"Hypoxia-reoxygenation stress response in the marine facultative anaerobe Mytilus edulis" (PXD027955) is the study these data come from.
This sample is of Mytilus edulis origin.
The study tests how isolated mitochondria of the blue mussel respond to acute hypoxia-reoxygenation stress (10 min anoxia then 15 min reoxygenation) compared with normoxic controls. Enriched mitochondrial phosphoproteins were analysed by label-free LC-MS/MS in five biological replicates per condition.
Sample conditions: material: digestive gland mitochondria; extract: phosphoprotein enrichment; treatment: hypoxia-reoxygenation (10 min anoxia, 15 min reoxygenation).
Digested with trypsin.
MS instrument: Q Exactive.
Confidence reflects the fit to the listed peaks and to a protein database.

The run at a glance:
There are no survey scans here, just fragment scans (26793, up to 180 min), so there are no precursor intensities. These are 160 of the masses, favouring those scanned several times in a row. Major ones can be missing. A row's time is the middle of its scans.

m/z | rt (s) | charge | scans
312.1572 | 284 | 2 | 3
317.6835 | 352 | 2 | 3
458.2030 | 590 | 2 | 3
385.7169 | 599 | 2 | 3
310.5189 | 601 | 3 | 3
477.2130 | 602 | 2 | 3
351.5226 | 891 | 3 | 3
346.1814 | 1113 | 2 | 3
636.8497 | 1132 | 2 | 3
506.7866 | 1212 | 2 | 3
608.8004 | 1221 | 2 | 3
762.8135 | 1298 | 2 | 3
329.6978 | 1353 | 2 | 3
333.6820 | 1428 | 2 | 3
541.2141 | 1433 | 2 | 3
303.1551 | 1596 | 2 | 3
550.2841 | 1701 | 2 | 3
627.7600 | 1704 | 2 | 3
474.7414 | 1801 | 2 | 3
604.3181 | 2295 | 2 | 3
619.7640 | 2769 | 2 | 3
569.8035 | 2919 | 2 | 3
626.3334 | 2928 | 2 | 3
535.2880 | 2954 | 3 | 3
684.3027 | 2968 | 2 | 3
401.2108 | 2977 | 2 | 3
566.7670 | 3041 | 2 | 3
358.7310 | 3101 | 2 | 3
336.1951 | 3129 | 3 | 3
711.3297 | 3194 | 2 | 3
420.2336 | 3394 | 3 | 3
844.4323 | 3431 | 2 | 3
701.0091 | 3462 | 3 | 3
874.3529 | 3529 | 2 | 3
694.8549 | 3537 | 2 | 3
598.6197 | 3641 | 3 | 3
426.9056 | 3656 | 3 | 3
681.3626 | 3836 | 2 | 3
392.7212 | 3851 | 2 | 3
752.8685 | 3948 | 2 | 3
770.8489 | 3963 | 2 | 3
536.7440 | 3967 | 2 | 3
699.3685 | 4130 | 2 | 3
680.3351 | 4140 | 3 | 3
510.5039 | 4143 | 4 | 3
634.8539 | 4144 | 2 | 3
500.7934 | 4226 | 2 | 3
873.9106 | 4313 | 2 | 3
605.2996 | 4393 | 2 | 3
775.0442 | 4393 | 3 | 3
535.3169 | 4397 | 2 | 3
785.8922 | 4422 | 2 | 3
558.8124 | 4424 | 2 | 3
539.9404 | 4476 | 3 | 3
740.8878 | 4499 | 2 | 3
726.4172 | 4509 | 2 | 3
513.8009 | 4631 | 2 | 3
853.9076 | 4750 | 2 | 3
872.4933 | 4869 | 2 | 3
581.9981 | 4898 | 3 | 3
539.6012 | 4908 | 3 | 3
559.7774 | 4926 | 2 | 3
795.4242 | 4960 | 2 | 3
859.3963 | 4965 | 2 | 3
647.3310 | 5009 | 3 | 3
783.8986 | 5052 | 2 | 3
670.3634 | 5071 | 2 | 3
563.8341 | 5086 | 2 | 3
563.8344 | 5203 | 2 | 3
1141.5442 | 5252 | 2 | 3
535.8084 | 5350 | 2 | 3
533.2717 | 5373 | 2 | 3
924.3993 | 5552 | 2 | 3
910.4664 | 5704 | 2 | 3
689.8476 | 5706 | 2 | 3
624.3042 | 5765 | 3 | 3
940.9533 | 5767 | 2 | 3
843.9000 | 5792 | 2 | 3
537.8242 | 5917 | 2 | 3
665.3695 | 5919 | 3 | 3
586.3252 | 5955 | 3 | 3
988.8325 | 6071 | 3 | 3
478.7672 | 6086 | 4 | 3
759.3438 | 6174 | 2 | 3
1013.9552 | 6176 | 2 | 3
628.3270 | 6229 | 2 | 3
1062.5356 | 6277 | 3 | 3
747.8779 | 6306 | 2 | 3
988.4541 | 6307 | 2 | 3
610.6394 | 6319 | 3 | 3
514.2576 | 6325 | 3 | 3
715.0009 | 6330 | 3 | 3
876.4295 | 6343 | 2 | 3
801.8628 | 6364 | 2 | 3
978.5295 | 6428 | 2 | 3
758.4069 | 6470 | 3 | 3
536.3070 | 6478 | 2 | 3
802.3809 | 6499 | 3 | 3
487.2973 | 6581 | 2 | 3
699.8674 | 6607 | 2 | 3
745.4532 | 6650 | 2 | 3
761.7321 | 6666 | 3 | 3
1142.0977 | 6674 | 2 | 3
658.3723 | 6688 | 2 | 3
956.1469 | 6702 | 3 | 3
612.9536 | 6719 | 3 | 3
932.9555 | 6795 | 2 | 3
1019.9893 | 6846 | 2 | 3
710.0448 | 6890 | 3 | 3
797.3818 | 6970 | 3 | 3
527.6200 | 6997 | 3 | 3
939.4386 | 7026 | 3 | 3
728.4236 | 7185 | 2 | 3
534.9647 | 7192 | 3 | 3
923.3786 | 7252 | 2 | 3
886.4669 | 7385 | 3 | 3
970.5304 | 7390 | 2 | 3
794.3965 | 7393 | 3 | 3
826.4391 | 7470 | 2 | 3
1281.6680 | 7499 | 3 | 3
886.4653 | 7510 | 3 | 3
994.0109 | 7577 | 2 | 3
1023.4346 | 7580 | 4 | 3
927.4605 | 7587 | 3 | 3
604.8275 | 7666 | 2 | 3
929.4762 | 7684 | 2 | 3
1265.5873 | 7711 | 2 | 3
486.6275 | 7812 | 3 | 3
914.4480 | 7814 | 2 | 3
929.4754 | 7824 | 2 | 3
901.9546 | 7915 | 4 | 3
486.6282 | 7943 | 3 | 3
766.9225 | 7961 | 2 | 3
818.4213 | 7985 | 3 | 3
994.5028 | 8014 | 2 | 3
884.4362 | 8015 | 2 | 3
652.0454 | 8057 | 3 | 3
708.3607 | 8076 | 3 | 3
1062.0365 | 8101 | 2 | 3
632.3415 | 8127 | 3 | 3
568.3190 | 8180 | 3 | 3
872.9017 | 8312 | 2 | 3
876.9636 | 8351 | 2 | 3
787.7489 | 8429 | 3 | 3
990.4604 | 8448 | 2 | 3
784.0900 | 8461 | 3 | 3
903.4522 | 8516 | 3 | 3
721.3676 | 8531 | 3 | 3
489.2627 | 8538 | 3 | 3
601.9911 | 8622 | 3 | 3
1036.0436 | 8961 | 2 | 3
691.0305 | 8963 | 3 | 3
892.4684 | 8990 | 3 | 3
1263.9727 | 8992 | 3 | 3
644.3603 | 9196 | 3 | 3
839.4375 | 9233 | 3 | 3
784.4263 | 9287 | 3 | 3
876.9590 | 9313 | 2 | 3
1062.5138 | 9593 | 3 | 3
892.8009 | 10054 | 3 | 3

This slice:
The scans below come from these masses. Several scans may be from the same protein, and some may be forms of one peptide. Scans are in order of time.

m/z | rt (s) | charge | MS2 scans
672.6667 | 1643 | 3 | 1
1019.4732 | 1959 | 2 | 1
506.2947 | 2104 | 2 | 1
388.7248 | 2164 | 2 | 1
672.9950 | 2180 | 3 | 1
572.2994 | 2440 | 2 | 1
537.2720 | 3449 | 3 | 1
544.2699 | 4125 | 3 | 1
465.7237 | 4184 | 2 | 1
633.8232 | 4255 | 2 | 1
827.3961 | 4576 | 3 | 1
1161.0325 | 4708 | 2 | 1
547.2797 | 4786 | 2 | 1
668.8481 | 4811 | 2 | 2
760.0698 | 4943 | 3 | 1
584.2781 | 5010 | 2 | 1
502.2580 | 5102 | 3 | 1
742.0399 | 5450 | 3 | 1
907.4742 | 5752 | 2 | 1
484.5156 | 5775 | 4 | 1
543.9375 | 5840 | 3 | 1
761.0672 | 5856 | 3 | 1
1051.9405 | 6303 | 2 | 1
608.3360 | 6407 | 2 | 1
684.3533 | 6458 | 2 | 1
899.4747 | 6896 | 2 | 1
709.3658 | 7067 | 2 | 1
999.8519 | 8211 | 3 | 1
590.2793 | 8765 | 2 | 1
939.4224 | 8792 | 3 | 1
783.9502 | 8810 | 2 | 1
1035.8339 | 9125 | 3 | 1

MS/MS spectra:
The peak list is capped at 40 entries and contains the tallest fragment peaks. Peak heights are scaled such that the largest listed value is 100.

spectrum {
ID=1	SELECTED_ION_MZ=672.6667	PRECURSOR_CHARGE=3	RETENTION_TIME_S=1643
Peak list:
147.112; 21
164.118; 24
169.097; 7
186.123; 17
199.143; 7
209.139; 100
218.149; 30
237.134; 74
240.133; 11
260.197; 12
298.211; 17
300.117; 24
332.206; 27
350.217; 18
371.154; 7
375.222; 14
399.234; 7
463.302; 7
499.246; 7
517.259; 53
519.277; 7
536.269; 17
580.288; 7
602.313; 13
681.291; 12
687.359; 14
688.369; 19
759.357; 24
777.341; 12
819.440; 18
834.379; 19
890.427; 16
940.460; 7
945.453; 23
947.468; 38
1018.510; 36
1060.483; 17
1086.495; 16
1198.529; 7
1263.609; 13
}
Peptide call: HVIINNGAHDSVGGQPSDAK (confident)
Protein: 2-hydroxyacyl-CoA lyase 2 (MEDL_24594, A0A8S3RW58)
What each peak is: 147.112 = y1; 218.149 = y2; 517.259 = y5; 759.357 = y8; 945.453 = y10; 1060.483 = y11; 777.341 = y16++; 890.427 = y18++; 237.134 = b2; 350.217 = b3; 463.302 = b4; 819.440 = b8; 536.269 = b10++; 499.246 = y5-H2O; 332.206 = b3-H2O; 209.139 = a2; 300.117 = internal-PSD; 371.154 = internal-PSDA

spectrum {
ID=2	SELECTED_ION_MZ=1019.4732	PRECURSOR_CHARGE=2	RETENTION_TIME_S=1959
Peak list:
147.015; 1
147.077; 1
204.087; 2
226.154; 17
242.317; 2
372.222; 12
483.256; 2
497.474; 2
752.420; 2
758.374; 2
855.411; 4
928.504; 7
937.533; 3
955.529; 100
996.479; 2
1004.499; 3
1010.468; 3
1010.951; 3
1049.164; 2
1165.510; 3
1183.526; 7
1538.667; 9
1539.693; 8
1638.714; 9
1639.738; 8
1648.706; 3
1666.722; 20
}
Peptide call: EVEEGGERPAEPEEQPKQ (probable)
Protein: NADH dehydrogenase [ubiquinone] iron-sulfur protein 3, mitochondrial (MEDL_313, A0A8S3PMQ7)
What each peak is: 147.077 = y1; 372.222 = y3; 758.374 = y6; 1183.526 = b11; 1538.667 = b14; 1666.722 = b15; 483.256 = y4-NH3; 1165.510 = b11-H2O; 1648.706 = b15-H2O; 1010.468 = precursor-H2O++; 1010.951 = precursor-NH3++

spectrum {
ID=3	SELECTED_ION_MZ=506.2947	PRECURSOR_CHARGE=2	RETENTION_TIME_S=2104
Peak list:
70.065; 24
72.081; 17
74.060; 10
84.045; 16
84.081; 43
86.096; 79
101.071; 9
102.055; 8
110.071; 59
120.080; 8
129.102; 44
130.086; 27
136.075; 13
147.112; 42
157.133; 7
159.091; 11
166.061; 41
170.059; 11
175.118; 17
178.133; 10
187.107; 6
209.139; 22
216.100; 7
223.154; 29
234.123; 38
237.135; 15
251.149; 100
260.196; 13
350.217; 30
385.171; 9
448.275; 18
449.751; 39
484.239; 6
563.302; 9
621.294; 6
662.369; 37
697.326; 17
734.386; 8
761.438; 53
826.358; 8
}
Peptide call: LHVVDSTIK (confident)
Protein: TBCB (MEDL_68727, A0A8S3VQ39)
What each peak is: 147.112 = y1; 260.196 = y2; 448.275 = y4; 563.302 = y5; 662.369 = y6; 761.438 = y7; 449.751 = y8++; 251.149 = b2; 350.217 = b3; 129.102 = y1-H2O; 130.086 = y1-NH3; 734.386 = b7-H2O; 223.154 = a2; 209.139 = internal-HV-CO; 237.135 = internal-HV; 72.081 = immonium V; 74.060 = immonium T; 84.081 = immonium K-NH3; 86.096 = immonium L/I; 110.071 = immonium H

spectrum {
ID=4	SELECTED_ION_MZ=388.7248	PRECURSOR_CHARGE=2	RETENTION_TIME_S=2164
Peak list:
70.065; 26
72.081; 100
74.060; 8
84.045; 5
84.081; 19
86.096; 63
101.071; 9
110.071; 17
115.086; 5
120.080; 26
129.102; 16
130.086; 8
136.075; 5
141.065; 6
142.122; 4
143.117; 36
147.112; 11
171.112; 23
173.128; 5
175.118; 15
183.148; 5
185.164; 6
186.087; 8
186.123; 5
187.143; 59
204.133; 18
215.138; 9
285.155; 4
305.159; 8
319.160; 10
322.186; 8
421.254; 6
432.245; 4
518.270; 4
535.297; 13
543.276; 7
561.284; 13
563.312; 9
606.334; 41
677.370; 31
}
Peptide call: VAANVFR (confident)
Protein: Proteasome subunit beta (MEDL_34895, A0A8S3SNE4)
What each peak is: 175.118 = y1; 322.186 = y2; 421.254 = y3; 535.297 = y4; 606.334 = y5; 677.370 = y6; 171.112 = b2; 305.159 = y2-NH3; 518.270 = y4-NH3; 143.117 = a2; 186.087 = internal-AN; 285.155 = internal-ANV; 72.081 = immonium V; 120.080 = immonium F

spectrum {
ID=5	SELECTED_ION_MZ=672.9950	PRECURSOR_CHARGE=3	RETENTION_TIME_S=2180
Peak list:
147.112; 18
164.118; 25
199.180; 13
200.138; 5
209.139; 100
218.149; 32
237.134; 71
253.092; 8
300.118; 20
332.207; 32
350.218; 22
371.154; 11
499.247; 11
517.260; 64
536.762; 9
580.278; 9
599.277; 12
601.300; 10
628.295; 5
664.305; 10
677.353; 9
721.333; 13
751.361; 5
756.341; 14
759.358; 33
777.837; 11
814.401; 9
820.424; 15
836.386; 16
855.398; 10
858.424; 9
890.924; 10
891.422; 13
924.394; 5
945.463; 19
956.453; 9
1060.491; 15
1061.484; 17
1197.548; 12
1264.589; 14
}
Relative to scan 1, this peptide measures about 0.98 Da heavier. Shared peaks include that scan's b2, b3, y1, y2, y5, y8, y10 and y11. Moved by the same mass, divided by the ion's charge: that scan's b8 to 820.424, b10++ to 536.762, y16++ to 777.837, y18++ to 890.924.
Peptide call: HVIINN(+0.98)GAHDSVGGQPSDAK (likely); alternatively HVIIN(+0.98)NGAHDSVGGQPSDAK (unlikely)
The peaks do not settle the modification site.
Protein: 2-hydroxyacyl-CoA lyase 2 (MEDL_24594, A0A8S3RW58)
What each peak is (top candidate): 147.112 = y1; 218.149 = y2; 517.260 = y5; 759.358 = y8; 858.424 = y9; 945.463 = y10; 1060.491 = y11; 1197.548 = y12; 599.277 = y12++; 777.837 = y16++; 890.924 = y18++; 237.134 = b2; 350.218 = b3; 820.424 = b8; 536.762 = b10++; 580.278 = b11++; 200.138 = y2-H2O; 499.247 = y5-H2O; 628.295 = y6-NH3; 332.207 = b3-H2O; 209.139 = a2; 253.092 = internal-HD; 300.118 = internal-PSD; 371.154 = internal-PSDA; 891.422 = y18++ isotope

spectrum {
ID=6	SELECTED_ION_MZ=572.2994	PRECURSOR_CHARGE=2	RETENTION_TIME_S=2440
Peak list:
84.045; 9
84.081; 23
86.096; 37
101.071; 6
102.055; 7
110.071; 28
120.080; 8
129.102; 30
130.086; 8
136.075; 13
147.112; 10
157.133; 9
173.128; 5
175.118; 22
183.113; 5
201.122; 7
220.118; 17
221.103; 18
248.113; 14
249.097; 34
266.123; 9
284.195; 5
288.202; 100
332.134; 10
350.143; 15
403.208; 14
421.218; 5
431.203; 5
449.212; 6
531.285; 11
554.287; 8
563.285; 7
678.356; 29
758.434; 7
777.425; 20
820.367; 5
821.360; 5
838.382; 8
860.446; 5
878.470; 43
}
Peptide call: QHTVFAGDIR (confident)
Protein: VWA7 N-terminal domain-containing protein (MEDL_55518, A0A8S3UQD6)
What each peak is: 175.118 = y1; 288.202 = y2; 531.285 = y5; 678.356 = y6; 777.425 = y7; 878.470 = y8; 266.123 = b2; 248.113 = b2-H2O; 249.097 = b2-NH3; 350.143 = b3-NH3; 449.212 = b4-NH3; 838.382 = b8-H2O; 101.071 = a1; 173.128 = internal-TV-CO; 183.113 = internal-TV-H2O; 201.122 = internal-TV; 84.045 = immonium Q-NH3; 86.096 = immonium L/I; 110.071 = immonium H; 120.080 = immonium F

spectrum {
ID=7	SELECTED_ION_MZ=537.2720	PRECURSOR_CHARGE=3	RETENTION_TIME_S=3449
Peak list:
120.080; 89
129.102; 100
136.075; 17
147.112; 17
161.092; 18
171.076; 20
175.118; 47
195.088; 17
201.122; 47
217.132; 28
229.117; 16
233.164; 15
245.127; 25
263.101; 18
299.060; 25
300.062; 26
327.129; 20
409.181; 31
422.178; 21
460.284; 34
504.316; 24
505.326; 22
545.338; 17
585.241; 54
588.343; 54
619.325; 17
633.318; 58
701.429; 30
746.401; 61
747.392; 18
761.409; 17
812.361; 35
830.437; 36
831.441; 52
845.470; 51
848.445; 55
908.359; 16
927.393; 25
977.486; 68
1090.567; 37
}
Peptide call: TSSPFIESSEIKER (confident)
Protein: SLC17A5 (MEDL_4935, A0A8S3Q5I1)
What each peak is: 175.118 = y1; 545.338 = y4; 761.409 = y6; 848.445 = y7; 977.486 = y8; 1090.567 = y9; 619.325 = y10++; 633.318 = b6; 830.437 = y7-H2O; 171.076 = b2-H2O; 161.092 = a2; 120.080 = immonium F

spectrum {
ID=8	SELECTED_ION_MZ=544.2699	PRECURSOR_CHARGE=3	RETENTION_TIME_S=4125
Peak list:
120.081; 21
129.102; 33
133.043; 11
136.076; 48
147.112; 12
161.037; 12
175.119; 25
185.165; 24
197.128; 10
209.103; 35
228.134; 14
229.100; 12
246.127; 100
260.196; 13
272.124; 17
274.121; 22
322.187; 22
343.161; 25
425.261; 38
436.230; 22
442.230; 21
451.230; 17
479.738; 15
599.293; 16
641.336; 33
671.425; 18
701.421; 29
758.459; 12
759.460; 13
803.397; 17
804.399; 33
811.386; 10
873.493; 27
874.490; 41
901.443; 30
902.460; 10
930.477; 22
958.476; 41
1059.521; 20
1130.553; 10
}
Peptide call: C(+57.02)IINATGPYTDHIR (confident)
Protein: Glycerol-3-phosphate dehydrogenase (MEDL_36895, A0A8S3SQH3)
What each peak is: 175.119 = y1; 425.261 = y3; 641.336 = y5; 804.399 = y6; 901.443 = y7; 451.230 = y7++; 958.476 = y8; 479.738 = y8++; 1059.521 = y9; 1130.553 = y10; 274.121 = b2; 133.043 = a1; 246.127 = a2; 228.134 = internal-IN; 136.076 = immonium Y

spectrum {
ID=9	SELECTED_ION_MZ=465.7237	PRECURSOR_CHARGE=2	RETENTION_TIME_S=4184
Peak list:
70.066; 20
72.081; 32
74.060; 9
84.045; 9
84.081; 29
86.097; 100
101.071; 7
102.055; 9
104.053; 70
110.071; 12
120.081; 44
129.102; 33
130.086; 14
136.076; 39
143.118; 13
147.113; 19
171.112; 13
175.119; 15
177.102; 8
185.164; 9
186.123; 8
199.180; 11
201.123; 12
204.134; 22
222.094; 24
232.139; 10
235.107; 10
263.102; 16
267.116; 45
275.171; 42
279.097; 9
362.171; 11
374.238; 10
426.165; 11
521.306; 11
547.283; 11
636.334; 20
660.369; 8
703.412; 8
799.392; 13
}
Peptide call: MYDFVAGK (confident)
Protein: Glycerol-3-phosphate dehydrogenase (MEDL_36895, A0A8S3SQH3)
What each peak is: 147.113 = y1; 204.134 = y2; 275.171 = y3; 374.238 = y4; 521.306 = y5; 636.334 = y6; 799.392 = y7; 129.102 = y1-H2O; 130.086 = y1-NH3; 186.123 = y2-H2O; 267.116 = a2; 143.118 = internal-VA-CO; 171.112 = internal-VA; 235.107 = internal-DF-CO; 263.102 = internal-DF; 279.097 = internal-YD; 362.171 = internal-DFV; 426.165 = internal-YDF; 72.081 = immonium V; 84.081 = immonium K-NH3; 104.053 = immonium M; 120.081 = immonium F; 136.076 = immonium Y

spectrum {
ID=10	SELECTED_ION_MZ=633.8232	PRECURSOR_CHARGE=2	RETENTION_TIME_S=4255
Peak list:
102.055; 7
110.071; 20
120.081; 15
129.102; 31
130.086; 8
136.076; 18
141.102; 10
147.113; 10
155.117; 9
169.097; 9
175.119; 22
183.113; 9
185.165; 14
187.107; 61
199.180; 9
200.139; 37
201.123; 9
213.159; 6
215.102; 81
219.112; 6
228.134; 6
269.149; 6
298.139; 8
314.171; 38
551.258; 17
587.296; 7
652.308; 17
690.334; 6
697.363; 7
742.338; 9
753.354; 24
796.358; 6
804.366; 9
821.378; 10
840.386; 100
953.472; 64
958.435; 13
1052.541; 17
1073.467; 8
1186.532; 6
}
Peptide call: DVVISTTGMTSR (confident)
Protein: 2-hydroxyacyl-CoA lyase 2 (MEDL_24594, A0A8S3RW58)
What each peak is: 175.119 = y1; 551.258 = y5; 652.308 = y6; 753.354 = y7; 840.386 = y8; 953.472 = y9; 1052.541 = y10; 215.102 = b2; 314.171 = b3; 187.107 = a2; 183.113 = internal-IS-H2O; 185.165 = internal-VI-CO; 201.123 = internal-IS; 213.159 = internal-VI

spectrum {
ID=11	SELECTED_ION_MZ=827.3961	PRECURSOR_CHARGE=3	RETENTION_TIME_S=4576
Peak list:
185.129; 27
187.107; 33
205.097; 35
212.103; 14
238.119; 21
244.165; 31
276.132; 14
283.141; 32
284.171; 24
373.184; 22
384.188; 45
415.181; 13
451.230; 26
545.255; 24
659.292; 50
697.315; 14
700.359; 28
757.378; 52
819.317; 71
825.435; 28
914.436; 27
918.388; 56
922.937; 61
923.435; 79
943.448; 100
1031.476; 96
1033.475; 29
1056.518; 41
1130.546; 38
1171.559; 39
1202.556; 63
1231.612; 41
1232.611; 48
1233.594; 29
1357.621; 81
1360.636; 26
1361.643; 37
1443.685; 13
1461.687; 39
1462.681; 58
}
Peptide call: SVFGATAPSAQTETVLVC(+57.02)NTC(+57.02)HK via the M+2 peak (confident)
Protein: Protrudin (MEDL_33191, A0A8S3SFP8)
What each peak is: 284.171 = y2; 545.255 = y4; 659.292 = y5; 819.317 = y6; 918.388 = y7; 1031.476 = y8; 1130.546 = y9; 1231.612 = y10; 1360.636 = y11; 1461.687 = y12; 922.937 = y16++; 187.107 = b2; 1443.685 = y12-H2O; 914.436 = y16-NH3++; 373.184 = b4-H2O; 276.132 = internal-FGA; 384.188 = internal-PSAQ; 923.435 = y16++ isotope; 1232.611 = y10 isotope; 1361.643 = y11 isotope; 1462.681 = y12 isotope

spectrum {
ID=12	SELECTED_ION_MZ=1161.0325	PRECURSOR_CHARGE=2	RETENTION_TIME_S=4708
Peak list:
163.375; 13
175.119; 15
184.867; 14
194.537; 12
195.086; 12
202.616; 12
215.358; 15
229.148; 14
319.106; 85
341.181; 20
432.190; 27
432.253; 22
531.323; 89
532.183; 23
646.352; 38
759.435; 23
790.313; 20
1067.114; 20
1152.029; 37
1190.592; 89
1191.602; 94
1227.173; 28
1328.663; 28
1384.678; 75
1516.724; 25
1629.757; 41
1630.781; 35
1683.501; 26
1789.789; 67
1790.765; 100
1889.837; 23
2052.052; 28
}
Peptide call: TGC(+57.02)IVC(+57.02)NMGHSNTEIDVGSLR via the M+1 peak (confident)
Protein: Adenosylhomocysteinase (MEDL_33591, A0A8S3SIQ8)
What each peak is: 175.119 = y1; 432.253 = y4; 531.323 = y5; 646.352 = y6; 759.435 = y7; 1190.592 = y11; 1384.678 = y13; 1629.757 = y15; 1789.789 = y16; 319.106 = b3; 432.190 = b4; 195.086 = internal-GH; 1191.602 = y11 isotope

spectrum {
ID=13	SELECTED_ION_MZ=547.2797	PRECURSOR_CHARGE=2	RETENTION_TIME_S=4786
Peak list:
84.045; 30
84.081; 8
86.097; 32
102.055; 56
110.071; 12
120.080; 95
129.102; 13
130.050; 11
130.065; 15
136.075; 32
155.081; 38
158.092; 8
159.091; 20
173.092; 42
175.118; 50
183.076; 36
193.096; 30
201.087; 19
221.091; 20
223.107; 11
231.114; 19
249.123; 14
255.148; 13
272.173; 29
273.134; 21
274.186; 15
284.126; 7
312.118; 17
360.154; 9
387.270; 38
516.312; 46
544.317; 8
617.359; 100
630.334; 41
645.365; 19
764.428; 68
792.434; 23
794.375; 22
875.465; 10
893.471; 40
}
Peptide call: EAEFTELVR (confident)
Protein: 2-hydroxyacyl-CoA lyase 2 (MEDL_24594, A0A8S3RW58)
What each peak is: 175.118 = y1; 274.186 = y2; 387.270 = y3; 516.312 = y4; 617.359 = y5; 764.428 = y6; 893.471 = y7; 201.087 = b2; 158.092 = y1-NH3; 875.465 = y7-H2O; 183.076 = b2-H2O; 312.118 = b3-H2O; 102.055 = a1; 173.092 = a2; 231.114 = internal-FT-H2O; 249.123 = internal-FT; 84.045 = immonium E-H2O; 86.097 = immonium L/I; 120.080 = immonium F

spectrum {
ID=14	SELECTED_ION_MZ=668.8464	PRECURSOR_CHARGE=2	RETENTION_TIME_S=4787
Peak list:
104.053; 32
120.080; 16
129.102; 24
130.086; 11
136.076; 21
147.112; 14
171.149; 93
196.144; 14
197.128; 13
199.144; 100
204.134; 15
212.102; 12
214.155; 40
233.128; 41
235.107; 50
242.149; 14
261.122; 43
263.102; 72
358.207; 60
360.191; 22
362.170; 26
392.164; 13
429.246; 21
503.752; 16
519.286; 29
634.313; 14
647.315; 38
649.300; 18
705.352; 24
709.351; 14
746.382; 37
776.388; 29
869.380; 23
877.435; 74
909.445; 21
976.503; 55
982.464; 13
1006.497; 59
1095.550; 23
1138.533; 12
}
Peptide call: QILIC(+57.02)GYGEVGK (probable)
Protein: Adenosylhomocysteinase (MEDL_33591, A0A8S3SIQ8)
What each peak is: 147.112 = y1; 204.134 = y2; 709.351 = y7; 869.380 = y8; 982.464 = y9; 1095.550 = y10; 242.149 = b2; 129.102 = y1-H2O; 130.086 = y1-NH3; 634.313 = y6-H2O; 214.155 = a2; 136.076 = immonium Y
Likely also present: VVMPYVSMAPNK (2+, m/z 668.34): 199.144 = b2; 358.207 = y3; 429.246 = y4; 647.315 = y6; 746.382 = y7; 909.445 = y8; 1006.497 = y9

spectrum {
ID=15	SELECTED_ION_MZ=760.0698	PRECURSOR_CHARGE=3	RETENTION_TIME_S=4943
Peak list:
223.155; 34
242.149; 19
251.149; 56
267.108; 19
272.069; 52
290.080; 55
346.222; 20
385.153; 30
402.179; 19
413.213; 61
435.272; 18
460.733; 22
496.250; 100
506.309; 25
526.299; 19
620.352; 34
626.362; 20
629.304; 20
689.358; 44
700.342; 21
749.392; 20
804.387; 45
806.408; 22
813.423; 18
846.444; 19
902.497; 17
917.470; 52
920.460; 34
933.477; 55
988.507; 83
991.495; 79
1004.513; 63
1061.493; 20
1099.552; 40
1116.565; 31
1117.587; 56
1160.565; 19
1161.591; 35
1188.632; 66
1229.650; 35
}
Peptide call: HLIAANEGNAVALASGYHLATGK (confident)
Protein: 2-hydroxyacyl-CoA lyase 2 (MEDL_24594, A0A8S3RW58)
What each peak is: 626.362 = y6; 846.444 = y8; 933.477 = y9; 1004.513 = y10; 1117.587 = y11; 1188.632 = y12; 251.149 = b2; 435.272 = b4; 506.309 = b5; 620.352 = b6; 749.392 = b7; 806.408 = b8; 920.460 = b9; 460.733 = b9++; 991.495 = b10; 496.250 = b10++; 1161.591 = b12; 346.222 = b3-H2O; 223.155 = a2; 242.149 = internal-AVA

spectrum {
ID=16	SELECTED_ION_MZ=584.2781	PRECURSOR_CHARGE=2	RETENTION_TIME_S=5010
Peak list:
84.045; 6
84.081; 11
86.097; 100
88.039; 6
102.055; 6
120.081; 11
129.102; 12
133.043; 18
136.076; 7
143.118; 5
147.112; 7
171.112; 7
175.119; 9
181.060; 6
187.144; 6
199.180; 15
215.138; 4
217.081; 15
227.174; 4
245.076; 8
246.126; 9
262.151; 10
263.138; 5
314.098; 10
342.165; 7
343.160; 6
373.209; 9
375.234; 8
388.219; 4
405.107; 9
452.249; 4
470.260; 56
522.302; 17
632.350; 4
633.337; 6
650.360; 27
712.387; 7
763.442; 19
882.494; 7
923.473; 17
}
Peptide call: DEC(+57.02)LQFISR (confident)
Protein: Proteasome subunit beta (MEDL_34895, A0A8S3SNE4)
What each peak is: 175.119 = y1; 262.151 = y2; 375.234 = y3; 522.302 = y4; 650.360 = y5; 763.442 = y6; 923.473 = y7; 245.076 = b2; 405.107 = b3; 632.350 = y5-H2O; 633.337 = y5-NH3; 88.039 = a1; 217.081 = a2; 84.045 = immonium E-H2O; 86.097 = immonium L/I; 102.055 = immonium E; 120.081 = immonium F; 133.043 = immonium C(cam)

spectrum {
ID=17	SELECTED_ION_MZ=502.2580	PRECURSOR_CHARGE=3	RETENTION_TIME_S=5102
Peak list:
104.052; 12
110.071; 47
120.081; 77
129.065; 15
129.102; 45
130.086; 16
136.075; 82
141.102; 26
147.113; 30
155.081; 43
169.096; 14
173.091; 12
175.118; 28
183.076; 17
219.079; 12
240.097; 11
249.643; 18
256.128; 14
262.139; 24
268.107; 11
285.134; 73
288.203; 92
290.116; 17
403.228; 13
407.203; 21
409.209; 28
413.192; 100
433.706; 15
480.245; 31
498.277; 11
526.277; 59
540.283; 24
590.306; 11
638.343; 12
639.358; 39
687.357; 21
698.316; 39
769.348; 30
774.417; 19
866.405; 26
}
Peptide call: FHQLLPASMAFDK (confident)
Protein: Ubiquitin-like modifier-activating enzyme ATG7 (MEDL_31992, A0A8S3S9Q4)
What each peak is: 147.113 = y1; 262.139 = y2; 409.209 = y3; 480.245 = y4; 698.316 = y6; 769.348 = y7; 866.405 = y8; 433.706 = y8++; 285.134 = b2; 413.192 = b3; 526.277 = b4; 639.358 = b5; 129.102 = y1-H2O; 130.086 = y1-NH3; 498.277 = a4; 141.102 = internal-PA-CO; 169.096 = internal-PA; 219.079 = internal-SM; 256.128 = internal-PAS; 290.116 = internal-ASM; 104.052 = immonium M; 110.071 = immonium H; 120.081 = immonium F

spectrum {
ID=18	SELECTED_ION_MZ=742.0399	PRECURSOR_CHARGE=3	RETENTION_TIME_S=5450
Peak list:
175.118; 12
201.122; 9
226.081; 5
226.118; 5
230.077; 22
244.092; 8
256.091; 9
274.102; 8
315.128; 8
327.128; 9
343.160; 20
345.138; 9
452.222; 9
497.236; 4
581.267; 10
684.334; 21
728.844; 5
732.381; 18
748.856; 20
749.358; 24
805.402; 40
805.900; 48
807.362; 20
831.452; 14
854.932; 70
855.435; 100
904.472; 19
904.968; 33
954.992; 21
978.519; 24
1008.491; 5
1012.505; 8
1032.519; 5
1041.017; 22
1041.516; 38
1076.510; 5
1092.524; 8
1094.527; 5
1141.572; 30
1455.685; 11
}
Peptide call: unknown

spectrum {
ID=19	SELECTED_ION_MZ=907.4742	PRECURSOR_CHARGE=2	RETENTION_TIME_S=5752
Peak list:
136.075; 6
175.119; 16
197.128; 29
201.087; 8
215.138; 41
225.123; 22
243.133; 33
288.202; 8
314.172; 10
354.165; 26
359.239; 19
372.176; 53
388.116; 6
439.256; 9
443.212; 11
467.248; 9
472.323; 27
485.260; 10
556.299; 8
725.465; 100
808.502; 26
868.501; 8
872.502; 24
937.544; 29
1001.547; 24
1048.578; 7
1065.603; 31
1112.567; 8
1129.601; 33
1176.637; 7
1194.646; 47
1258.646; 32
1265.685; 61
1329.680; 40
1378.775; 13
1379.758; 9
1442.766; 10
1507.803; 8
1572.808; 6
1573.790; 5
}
Peptide call: EIEIAEQEM(+15.99)PGVIALR (confident)
Protein: Adenosylhomocysteinase (MEDL_33591, A0A8S3SIQ8)
What each peak is: 175.119 = y1; 288.202 = y2; 359.239 = y3; 472.323 = y4; 725.465 = y7; 872.502 = y8; 1001.547 = y9; 1129.601 = y10; 1258.646 = y11; 1329.680 = y12; 1442.766 = y13; 243.133 = b2; 372.176 = b3; 485.260 = b4; 556.299 = b5; 808.502 = y8-CH4SO; 937.544 = y9-CH4SO; 1065.603 = y10-CH4SO; 1112.567 = y10-NH3; 1194.646 = y11-CH4SO; 1265.685 = y12-CH4SO; 1378.775 = y13-CH4SO; 1507.803 = y14-CH4SO; 225.123 = b2-H2O; 354.165 = b3-H2O; 467.248 = b4-H2O; 215.138 = a2; 201.087 = internal-AE; 314.172 = internal-EIA; 443.212 = internal-EIAE

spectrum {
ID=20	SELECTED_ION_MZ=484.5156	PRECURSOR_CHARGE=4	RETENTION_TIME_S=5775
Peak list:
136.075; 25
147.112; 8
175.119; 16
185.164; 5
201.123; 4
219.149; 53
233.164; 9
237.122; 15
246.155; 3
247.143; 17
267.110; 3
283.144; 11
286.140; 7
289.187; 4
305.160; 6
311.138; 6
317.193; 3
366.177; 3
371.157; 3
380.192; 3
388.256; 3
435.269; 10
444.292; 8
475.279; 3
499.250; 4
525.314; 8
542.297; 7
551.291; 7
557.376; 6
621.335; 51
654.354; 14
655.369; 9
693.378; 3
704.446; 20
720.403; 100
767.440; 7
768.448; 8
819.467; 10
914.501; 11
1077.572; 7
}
Peptide call: VLKPDGTFYFIEHVAAK (confident)
Protein: Methyltransferase-like protein 7A (MEDL_64944, A0A8S3V5G0)
What each peak is: 147.112 = y1; 289.187 = y3; 388.256 = y4; 525.314 = y5; 654.354 = y6; 767.440 = y7; 914.501 = y8; 1077.572 = y9; 201.123 = y2-NH3; 185.164 = a2; 136.075 = immonium Y

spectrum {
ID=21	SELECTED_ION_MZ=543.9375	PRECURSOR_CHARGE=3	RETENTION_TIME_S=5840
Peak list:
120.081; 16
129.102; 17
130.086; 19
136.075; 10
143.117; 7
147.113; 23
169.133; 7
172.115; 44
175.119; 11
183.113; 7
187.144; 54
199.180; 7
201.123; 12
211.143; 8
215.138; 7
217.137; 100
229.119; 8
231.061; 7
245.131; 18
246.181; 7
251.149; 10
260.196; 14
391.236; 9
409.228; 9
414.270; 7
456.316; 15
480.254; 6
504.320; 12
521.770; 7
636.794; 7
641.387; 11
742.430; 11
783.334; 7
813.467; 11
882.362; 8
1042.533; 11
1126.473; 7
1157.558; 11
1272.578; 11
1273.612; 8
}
Peptide call: MILDDGGDATHLMLK (confident)
Protein: Adenosylhomocysteinase (MEDL_33591, A0A8S3SIQ8)
What each peak is: 147.113 = y1; 260.196 = y2; 391.236 = y3; 504.320 = y4; 742.430 = y6; 813.467 = y7; 1042.533 = y10; 521.770 = y10++; 1157.558 = y11; 1272.578 = y12; 636.794 = y12++; 245.131 = b2; 1126.473 = b11; 129.102 = y1-H2O; 130.086 = y1-NH3; 217.137 = a2; 201.123 = internal-LD-CO; 229.119 = internal-LD; 231.061 = internal-DD; 251.149 = internal-HL

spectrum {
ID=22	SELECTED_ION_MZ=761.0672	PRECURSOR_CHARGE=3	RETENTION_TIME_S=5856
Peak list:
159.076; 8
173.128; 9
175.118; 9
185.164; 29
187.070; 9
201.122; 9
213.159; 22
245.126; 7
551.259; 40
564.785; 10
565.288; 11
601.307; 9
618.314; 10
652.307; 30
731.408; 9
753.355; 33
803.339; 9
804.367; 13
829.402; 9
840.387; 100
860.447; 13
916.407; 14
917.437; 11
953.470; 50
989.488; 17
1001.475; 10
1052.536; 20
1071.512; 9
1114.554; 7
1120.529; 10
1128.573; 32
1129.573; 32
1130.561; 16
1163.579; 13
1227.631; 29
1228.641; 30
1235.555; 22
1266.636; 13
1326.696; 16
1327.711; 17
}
Peptide call: VLIDC(+57.02)LGNKDVVISTTGMTSR via the M+2 peak (confident)
Protein: 2-hydroxyacyl-CoA lyase 2 (MEDL_24594, A0A8S3RW58)
What each peak is: 175.118 = y1; 551.259 = y5; 652.307 = y6; 753.355 = y7; 840.387 = y8; 953.470 = y9; 1052.536 = y10; 1266.636 = y12; 213.159 = b2; 601.307 = b5; 1128.573 = b10; 564.785 = b10++; 1227.631 = b11; 1326.696 = b12; 245.126 = y2-NH3; 185.164 = a2; 159.076 = internal-TG; 173.128 = internal-IS-CO; 201.122 = internal-IS; 565.288 = b10++ isotope; 1129.573 = b10 isotope; 1228.641 = b11 isotope

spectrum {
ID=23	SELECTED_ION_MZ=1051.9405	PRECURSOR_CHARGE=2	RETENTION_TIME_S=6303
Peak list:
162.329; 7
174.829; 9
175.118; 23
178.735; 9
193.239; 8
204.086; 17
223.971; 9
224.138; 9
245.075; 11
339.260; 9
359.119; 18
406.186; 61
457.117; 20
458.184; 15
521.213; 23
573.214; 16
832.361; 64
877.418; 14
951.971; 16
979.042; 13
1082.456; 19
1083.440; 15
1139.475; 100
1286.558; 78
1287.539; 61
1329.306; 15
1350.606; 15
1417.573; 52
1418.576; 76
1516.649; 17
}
Peptide call: IDNDEVMFGSYPVDDGC(+71.04)R (likely)
Protein: TBCB (MEDL_68727, A0A8S3VQ39), if the peptide is right
What each peak is: 175.118 = y1; 406.186 = y3; 521.213 = y4; 832.361 = y7; 1082.456 = y9; 1139.475 = y10; 1417.573 = y12; 1516.649 = y13; 458.184 = b4; 245.075 = internal-DE; 359.119 = internal-NDE; 1418.576 = y12 isotope

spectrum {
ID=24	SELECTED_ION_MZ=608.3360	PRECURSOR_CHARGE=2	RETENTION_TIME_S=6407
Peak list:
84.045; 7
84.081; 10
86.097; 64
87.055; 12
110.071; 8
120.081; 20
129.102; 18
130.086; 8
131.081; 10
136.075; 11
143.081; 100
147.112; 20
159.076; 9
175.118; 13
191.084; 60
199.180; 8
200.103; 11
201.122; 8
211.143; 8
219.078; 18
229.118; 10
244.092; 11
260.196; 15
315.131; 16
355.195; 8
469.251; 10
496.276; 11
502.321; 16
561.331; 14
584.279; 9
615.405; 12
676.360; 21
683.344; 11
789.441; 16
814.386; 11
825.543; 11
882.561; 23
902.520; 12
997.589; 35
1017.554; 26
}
Peptide call: SMDGPLLLEIK (confident)
Protein: 2-hydroxyacyl-CoA lyase 2 (MEDL_24594, A0A8S3RW58)
What each peak is: 147.112 = y1; 260.196 = y2; 502.321 = y4; 615.405 = y5; 825.543 = y7; 882.561 = y8; 997.589 = y9; 219.078 = b2; 129.102 = y1-H2O; 130.086 = y1-NH3; 191.084 = a2; 84.045 = immonium E-H2O; 84.081 = immonium K-NH3; 86.097 = immonium L/I

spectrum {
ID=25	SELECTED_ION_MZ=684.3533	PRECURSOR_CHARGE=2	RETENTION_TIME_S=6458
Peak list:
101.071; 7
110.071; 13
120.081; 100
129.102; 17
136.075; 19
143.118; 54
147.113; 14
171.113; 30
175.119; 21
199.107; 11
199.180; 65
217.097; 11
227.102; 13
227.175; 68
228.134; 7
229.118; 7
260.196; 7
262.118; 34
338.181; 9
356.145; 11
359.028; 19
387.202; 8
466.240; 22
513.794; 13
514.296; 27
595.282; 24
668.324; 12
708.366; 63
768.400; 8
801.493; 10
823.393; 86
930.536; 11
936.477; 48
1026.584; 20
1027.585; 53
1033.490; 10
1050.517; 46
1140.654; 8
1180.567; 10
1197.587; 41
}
Peptide call: AVFNLDLEQYR (confident)
Protein: Glycerol-3-phosphate dehydrogenase (MEDL_36895, A0A8S3SQH3)
What each peak is: 175.119 = y1; 338.181 = y2; 466.240 = y3; 595.282 = y4; 708.366 = y5; 823.393 = y6; 936.477 = y7; 1050.517 = y8; 1197.587 = y9; 171.113 = b2; 1033.490 = y8-NH3; 1180.567 = y9-NH3; 143.118 = a2; 228.134 = internal-NL; 229.118 = internal-LD; 262.118 = internal-FN; 101.071 = immonium Q; 120.081 = immonium F; 136.075 = immonium Y

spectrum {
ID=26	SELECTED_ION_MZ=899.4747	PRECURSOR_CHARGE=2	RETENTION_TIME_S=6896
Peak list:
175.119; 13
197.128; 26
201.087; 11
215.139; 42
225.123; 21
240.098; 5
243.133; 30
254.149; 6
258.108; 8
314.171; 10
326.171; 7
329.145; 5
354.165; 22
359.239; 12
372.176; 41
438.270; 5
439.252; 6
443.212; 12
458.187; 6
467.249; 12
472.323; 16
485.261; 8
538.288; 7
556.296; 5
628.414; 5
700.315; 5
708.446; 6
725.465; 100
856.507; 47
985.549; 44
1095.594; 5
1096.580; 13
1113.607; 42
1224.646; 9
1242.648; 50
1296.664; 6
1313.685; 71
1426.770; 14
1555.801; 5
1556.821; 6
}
Compared with scan 19, this peptide measures about 16.00 Da lighter. The peaks in common include scan 19's b2, b3, b4, b5, y1, y3, y4 and y7. Shifted by that mass: scan 19's y8 to 856.507, y9 to 985.549, y10 to 1113.607, y11 to 1242.648, y12 to 1313.685.
Peptide call: EIEIAEQEMPGVIALR (confident)
Protein: Adenosylhomocysteinase (MEDL_33591, A0A8S3SIQ8)
What each peak is: 175.119 = y1; 359.239 = y3; 472.323 = y4; 628.414 = y6; 725.465 = y7; 856.507 = y8; 985.549 = y9; 1113.607 = y10; 1242.648 = y11; 1313.685 = y12; 1426.770 = y13; 1555.801 = y14; 243.133 = b2; 372.176 = b3; 485.261 = b4; 556.296 = b5; 708.446 = y7-NH3; 1095.594 = y10-H2O; 1096.580 = y10-NH3; 1224.646 = y11-H2O; 1296.664 = y12-NH3; 225.123 = b2-H2O; 354.165 = b3-H2O; 467.249 = b4-H2O; 538.288 = b5-H2O; 215.139 = a2; 201.087 = internal-AE; 240.098 = internal-EQ-H2O; 254.149 = internal-PGV; 258.108 = internal-EQ; 314.171 = internal-EIA; 329.145 = internal-AEQ; 438.270 = internal-PGVIA; 443.212 = internal-EIAE; 458.187 = internal-AEQE

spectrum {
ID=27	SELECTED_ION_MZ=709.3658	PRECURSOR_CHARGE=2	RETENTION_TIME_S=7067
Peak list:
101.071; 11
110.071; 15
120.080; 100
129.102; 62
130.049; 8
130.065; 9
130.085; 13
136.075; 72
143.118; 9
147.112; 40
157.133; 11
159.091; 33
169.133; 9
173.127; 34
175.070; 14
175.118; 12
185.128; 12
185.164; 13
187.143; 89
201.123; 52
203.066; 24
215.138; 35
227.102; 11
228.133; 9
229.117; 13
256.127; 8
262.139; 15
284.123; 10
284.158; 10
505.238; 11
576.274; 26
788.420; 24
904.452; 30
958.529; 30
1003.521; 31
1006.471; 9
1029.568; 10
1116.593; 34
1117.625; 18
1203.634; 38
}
Peptide call: DSVSAGILVAGWDK (probable)
Protein: Proteasome subunit beta (MEDL_34895, A0A8S3SNE4)
What each peak is: 147.112 = y1; 262.139 = y2; 505.238 = y4; 576.274 = y5; 788.420 = y7; 958.529 = y9; 1029.568 = y10; 1116.593 = y11; 203.066 = b2; 129.102 = y1-H2O; 130.085 = y1-NH3; 284.123 = b3-H2O; 175.070 = a2; 228.133 = internal-VAG; 159.091 = immonium W

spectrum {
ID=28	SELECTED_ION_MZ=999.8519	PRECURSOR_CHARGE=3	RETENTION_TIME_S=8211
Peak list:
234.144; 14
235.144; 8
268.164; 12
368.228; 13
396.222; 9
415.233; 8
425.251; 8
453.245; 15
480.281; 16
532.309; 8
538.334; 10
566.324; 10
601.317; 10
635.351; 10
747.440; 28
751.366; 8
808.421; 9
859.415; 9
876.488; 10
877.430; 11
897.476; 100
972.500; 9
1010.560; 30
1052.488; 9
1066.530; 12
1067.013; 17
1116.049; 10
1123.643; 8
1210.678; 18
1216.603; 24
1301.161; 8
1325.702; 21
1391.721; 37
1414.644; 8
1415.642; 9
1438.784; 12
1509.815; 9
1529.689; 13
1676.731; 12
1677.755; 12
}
Peptide call: unidentified

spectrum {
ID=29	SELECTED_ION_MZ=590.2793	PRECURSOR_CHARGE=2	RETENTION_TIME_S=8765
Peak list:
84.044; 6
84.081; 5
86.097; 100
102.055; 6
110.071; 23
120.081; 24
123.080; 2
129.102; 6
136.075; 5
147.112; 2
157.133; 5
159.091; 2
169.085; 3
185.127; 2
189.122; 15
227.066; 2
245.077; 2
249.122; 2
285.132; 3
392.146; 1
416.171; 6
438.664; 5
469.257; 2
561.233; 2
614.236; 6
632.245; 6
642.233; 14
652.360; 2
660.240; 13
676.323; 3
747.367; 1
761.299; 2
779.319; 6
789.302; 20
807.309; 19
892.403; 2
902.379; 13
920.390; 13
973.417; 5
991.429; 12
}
Peptide call: EDFMHFLAIG (confident)
Protein: 2-hydroxyacyl-CoA lyase 2 (MEDL_24594, A0A8S3RW58)
What each peak is: 189.122 = y2; 245.077 = b2; 392.146 = b3; 660.240 = b5; 807.309 = b6; 920.390 = b7; 991.429 = b8; 227.066 = b2-H2O; 642.233 = b5-H2O; 789.302 = b6-H2O; 902.379 = b7-H2O; 973.417 = b8-H2O; 102.055 = a1; 632.245 = a5; 779.319 = a6; 892.403 = a7; 157.133 = internal-LA-CO; 185.127 = internal-LA; 285.132 = internal-HF; 416.171 = internal-FMH; 469.257 = internal-HFLA; 84.044 = immonium E-H2O; 86.097 = immonium L/I; 110.071 = immonium H; 120.081 = immonium F

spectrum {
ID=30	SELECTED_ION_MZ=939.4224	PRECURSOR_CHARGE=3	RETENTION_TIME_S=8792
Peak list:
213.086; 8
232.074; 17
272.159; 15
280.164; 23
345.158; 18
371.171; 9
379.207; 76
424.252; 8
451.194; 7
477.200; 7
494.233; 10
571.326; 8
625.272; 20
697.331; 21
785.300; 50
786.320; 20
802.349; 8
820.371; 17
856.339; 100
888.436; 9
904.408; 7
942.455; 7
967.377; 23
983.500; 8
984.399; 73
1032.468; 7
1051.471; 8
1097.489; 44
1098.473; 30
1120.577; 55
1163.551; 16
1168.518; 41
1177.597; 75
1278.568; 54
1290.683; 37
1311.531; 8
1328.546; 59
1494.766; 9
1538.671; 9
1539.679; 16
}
Peptide call: GLGC(+57.02)SVM(+15.99)VTEIDPIC(+57.02)ALQAC(+57.02)MDGFR (confident)
Protein: Adenosylhomocysteinase (MEDL_33591, A0A8S3SIQ8)
What each peak is: 379.207 = y3; 494.233 = y4; 625.272 = y5; 785.300 = y6; 856.339 = y7; 984.399 = y8; 1097.489 = y9; 1168.518 = y10; 1328.546 = y11; 1538.671 = y13; 820.371 = b8; 1163.551 = b11; 1278.568 = b12; 967.377 = y8-NH3; 1311.531 = y11-NH3; 802.349 = b8-H2O; 213.086 = internal-DP; 232.074 = internal-C(+57.02)A; 345.158 = internal-IC(+57.02)A; 371.171 = internal-PIC(+57.02); 477.200 = internal-M(+15.99)VTE; 1539.679 = y13 isotope

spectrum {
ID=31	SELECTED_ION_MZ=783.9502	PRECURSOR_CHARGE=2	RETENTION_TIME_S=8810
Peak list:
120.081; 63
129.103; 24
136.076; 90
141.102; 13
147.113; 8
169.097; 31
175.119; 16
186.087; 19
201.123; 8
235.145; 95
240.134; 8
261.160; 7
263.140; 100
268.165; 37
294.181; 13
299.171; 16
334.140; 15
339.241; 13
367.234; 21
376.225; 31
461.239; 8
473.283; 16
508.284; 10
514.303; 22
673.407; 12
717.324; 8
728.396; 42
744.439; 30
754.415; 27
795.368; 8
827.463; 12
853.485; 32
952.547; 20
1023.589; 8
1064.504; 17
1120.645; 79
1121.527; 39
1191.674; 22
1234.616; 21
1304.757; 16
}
Peptide call: YVLAPAVVFVDVFK (confident)
Protein: Phosphonoacetaldehyde hydrolase (MEDL_19683, A0A8S3R7M8)
What each peak is: 147.113 = y1; 294.181 = y2; 508.284 = y4; 754.415 = y6; 853.485 = y7; 952.547 = y8; 1023.589 = y9; 1120.645 = y10; 1191.674 = y11; 1304.757 = y12; 263.140 = b2; 376.225 = b3; 129.103 = y1-H2O; 235.145 = a2; 141.102 = internal-AP-CO; 169.097 = internal-AP; 240.134 = internal-APA; 268.165 = internal-PAV; 367.234 = internal-PAVV; 461.239 = internal-VFVD; 514.303 = internal-PAVVF; 120.081 = immonium F; 136.076 = immonium Y

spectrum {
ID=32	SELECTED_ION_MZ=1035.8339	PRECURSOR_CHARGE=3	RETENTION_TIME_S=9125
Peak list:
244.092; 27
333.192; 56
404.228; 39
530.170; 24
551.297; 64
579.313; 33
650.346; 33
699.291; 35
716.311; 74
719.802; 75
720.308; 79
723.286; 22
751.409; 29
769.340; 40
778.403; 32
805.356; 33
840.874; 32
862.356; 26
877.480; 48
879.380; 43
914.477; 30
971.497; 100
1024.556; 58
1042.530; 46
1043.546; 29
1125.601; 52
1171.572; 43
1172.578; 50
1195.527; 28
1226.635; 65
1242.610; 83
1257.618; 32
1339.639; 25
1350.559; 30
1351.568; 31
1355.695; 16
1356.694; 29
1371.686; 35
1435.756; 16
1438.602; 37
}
Peptide call: WAAC(+57.02)NIYSTQNEVAAALAEAGYSIFAWK (confident)
Protein: Adenosylhomocysteinase (MEDL_33591, A0A8S3SIQ8)
What each peak is: 333.192 = y2; 404.228 = y3; 551.297 = y4; 751.409 = y6; 914.477 = y7; 971.497 = y8; 1042.530 = y9; 1171.572 = y10; 1242.610 = y11; 1355.695 = y12; 716.311 = b6; 879.380 = b7; 1195.527 = b10; 1438.602 = b12; 699.291 = b6-NH3; 862.356 = b7-NH3; 244.092 = internal-NE; 1172.578 = y10 isotope

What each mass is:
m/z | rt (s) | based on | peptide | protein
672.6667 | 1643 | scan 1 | HVIINNGAHDSVGGQPSDAK | 2-hydroxyacyl-CoA lyase 2 (A0A8S3RW58)
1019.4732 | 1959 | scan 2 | EVEEGGERPAEPEEQPKQ | NADH dehydrogenase [ubiquinone] iron-sulfur protein 3, mitochondrial (A0A8S3PMQ7)
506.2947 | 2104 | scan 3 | LHVVDSTIK | TBCB (A0A8S3VQ39)
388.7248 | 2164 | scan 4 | VAANVFR | Proteasome subunit beta (A0A8S3SNE4)
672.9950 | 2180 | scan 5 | HVIINN(+0.98)GAHDSVGGQPSDAK (site uncertain) | 2-hydroxyacyl-CoA lyase 2 (A0A8S3RW58)
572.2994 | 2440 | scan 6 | QHTVFAGDIR | VWA7 N-terminal domain-containing protein (A0A8S3UQD6)
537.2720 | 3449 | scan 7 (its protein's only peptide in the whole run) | TSSPFIESSEIKER | SLC17A5 (A0A8S3Q5I1) (rests on one peptide)
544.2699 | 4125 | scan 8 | C(+57.02)IINATGPYTDHIR | Glycerol-3-phosphate dehydrogenase (A0A8S3SQH3)
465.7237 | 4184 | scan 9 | MYDFVAGK | Glycerol-3-phosphate dehydrogenase (A0A8S3SQH3)
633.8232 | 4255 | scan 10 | DVVISTTGMTSR | 2-hydroxyacyl-CoA lyase 2 (A0A8S3RW58)
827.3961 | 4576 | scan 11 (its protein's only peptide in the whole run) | SVFGATAPSAQTETVLVC(+57.02)NTC(+57.02)HK via the M+2 peak | Protrudin (A0A8S3SFP8) (rests on one peptide)
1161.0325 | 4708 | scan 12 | TGC(+57.02)IVC(+57.02)NMGHSNTEIDVGSLR via the M+1 peak | Adenosylhomocysteinase (A0A8S3SIQ8)
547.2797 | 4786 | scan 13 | EAEFTELVR | 2-hydroxyacyl-CoA lyase 2 (A0A8S3RW58)
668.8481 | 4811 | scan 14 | QILIC(+57.02)GYGEVGK | Adenosylhomocysteinase (A0A8S3SIQ8)
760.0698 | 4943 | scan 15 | HLIAANEGNAVALASGYHLATGK | 2-hydroxyacyl-CoA lyase 2 (A0A8S3RW58)
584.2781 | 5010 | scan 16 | DEC(+57.02)LQFISR | Proteasome subunit beta (A0A8S3SNE4)
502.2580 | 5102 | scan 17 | FHQLLPASMAFDK | Ubiquitin-like modifier-activating enzyme ATG7 (A0A8S3S9Q4)
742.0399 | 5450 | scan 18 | no label | -
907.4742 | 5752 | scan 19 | EIEIAEQEM(+15.99)PGVIALR | Adenosylhomocysteinase (A0A8S3SIQ8)
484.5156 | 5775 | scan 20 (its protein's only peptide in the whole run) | VLKPDGTFYFIEHVAAK | Methyltransferase-like protein 7A (A0A8S3V5G0) (rests on one peptide)
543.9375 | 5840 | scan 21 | MILDDGGDATHLMLK | Adenosylhomocysteinase (A0A8S3SIQ8)
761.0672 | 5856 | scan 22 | VLIDC(+57.02)LGNKDVVISTTGMTSR via the M+2 peak | 2-hydroxyacyl-CoA lyase 2 (A0A8S3RW58)
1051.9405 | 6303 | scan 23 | IDNDEVMFGSYPVDDGC(+71.04)R (uncertain) | TBCB (A0A8S3VQ39), if the peptide is right
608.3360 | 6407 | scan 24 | SMDGPLLLEIK | 2-hydroxyacyl-CoA lyase 2 (A0A8S3RW58)
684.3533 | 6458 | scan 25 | AVFNLDLEQYR | Glycerol-3-phosphate dehydrogenase (A0A8S3SQH3)
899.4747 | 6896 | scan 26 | EIEIAEQEMPGVIALR | Adenosylhomocysteinase (A0A8S3SIQ8)
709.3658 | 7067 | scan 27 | DSVSAGILVAGWDK | Proteasome subunit beta (A0A8S3SNE4)
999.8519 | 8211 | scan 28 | no label | -
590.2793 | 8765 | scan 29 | EDFMHFLAIG | 2-hydroxyacyl-CoA lyase 2 (A0A8S3RW58)
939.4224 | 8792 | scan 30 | GLGC(+57.02)SVM(+15.99)VTEIDPIC(+57.02)ALQAC(+57.02)MDGFR | Adenosylhomocysteinase (A0A8S3SIQ8)
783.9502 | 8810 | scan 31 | YVLAPAVVFVDVFK | Phosphonoacetaldehyde hydrolase (A0A8S3R7M8)
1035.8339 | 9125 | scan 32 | WAAC(+57.02)NIYSTQNEVAAALAEAGYSIFAWK | Adenosylhomocysteinase (A0A8S3SIQ8)

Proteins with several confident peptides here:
- Scans 1, 5, 10, 13, 15, 22, 24 and 29: 7 peptides of 2-hydroxyacyl-CoA lyase 2 (MEDL_24594, A0A8S3RW58). These scans cover residues 72-80, 124-146, 273-293, 364-383, 420-430 and 451-460 of its 460 residues.
- Scans 4, 16 and 27: 3 peptides of Proteasome subunit beta (MEDL_34895, A0A8S3SNE4). These scans cover residues 95-101, 109-122 and 167-175 of its 218 residues.
- Scans 8, 9 and 25: 3 peptides of Glycerol-3-phosphate dehydrogenase (MEDL_36895, A0A8S3SQH3). These scans cover residues 183-193, 232-239 and 337-350 of its 595 residues.
- Scans 12, 14, 19, 21, 26, 30 and 32: 6 peptides of Adenosylhomocysteinase (MEDL_33591, A0A8S3SIQ8). These scans cover residues 42-57, 97-124, 148-162, 236-247, 255-279 and 313-333 of its 453 residues.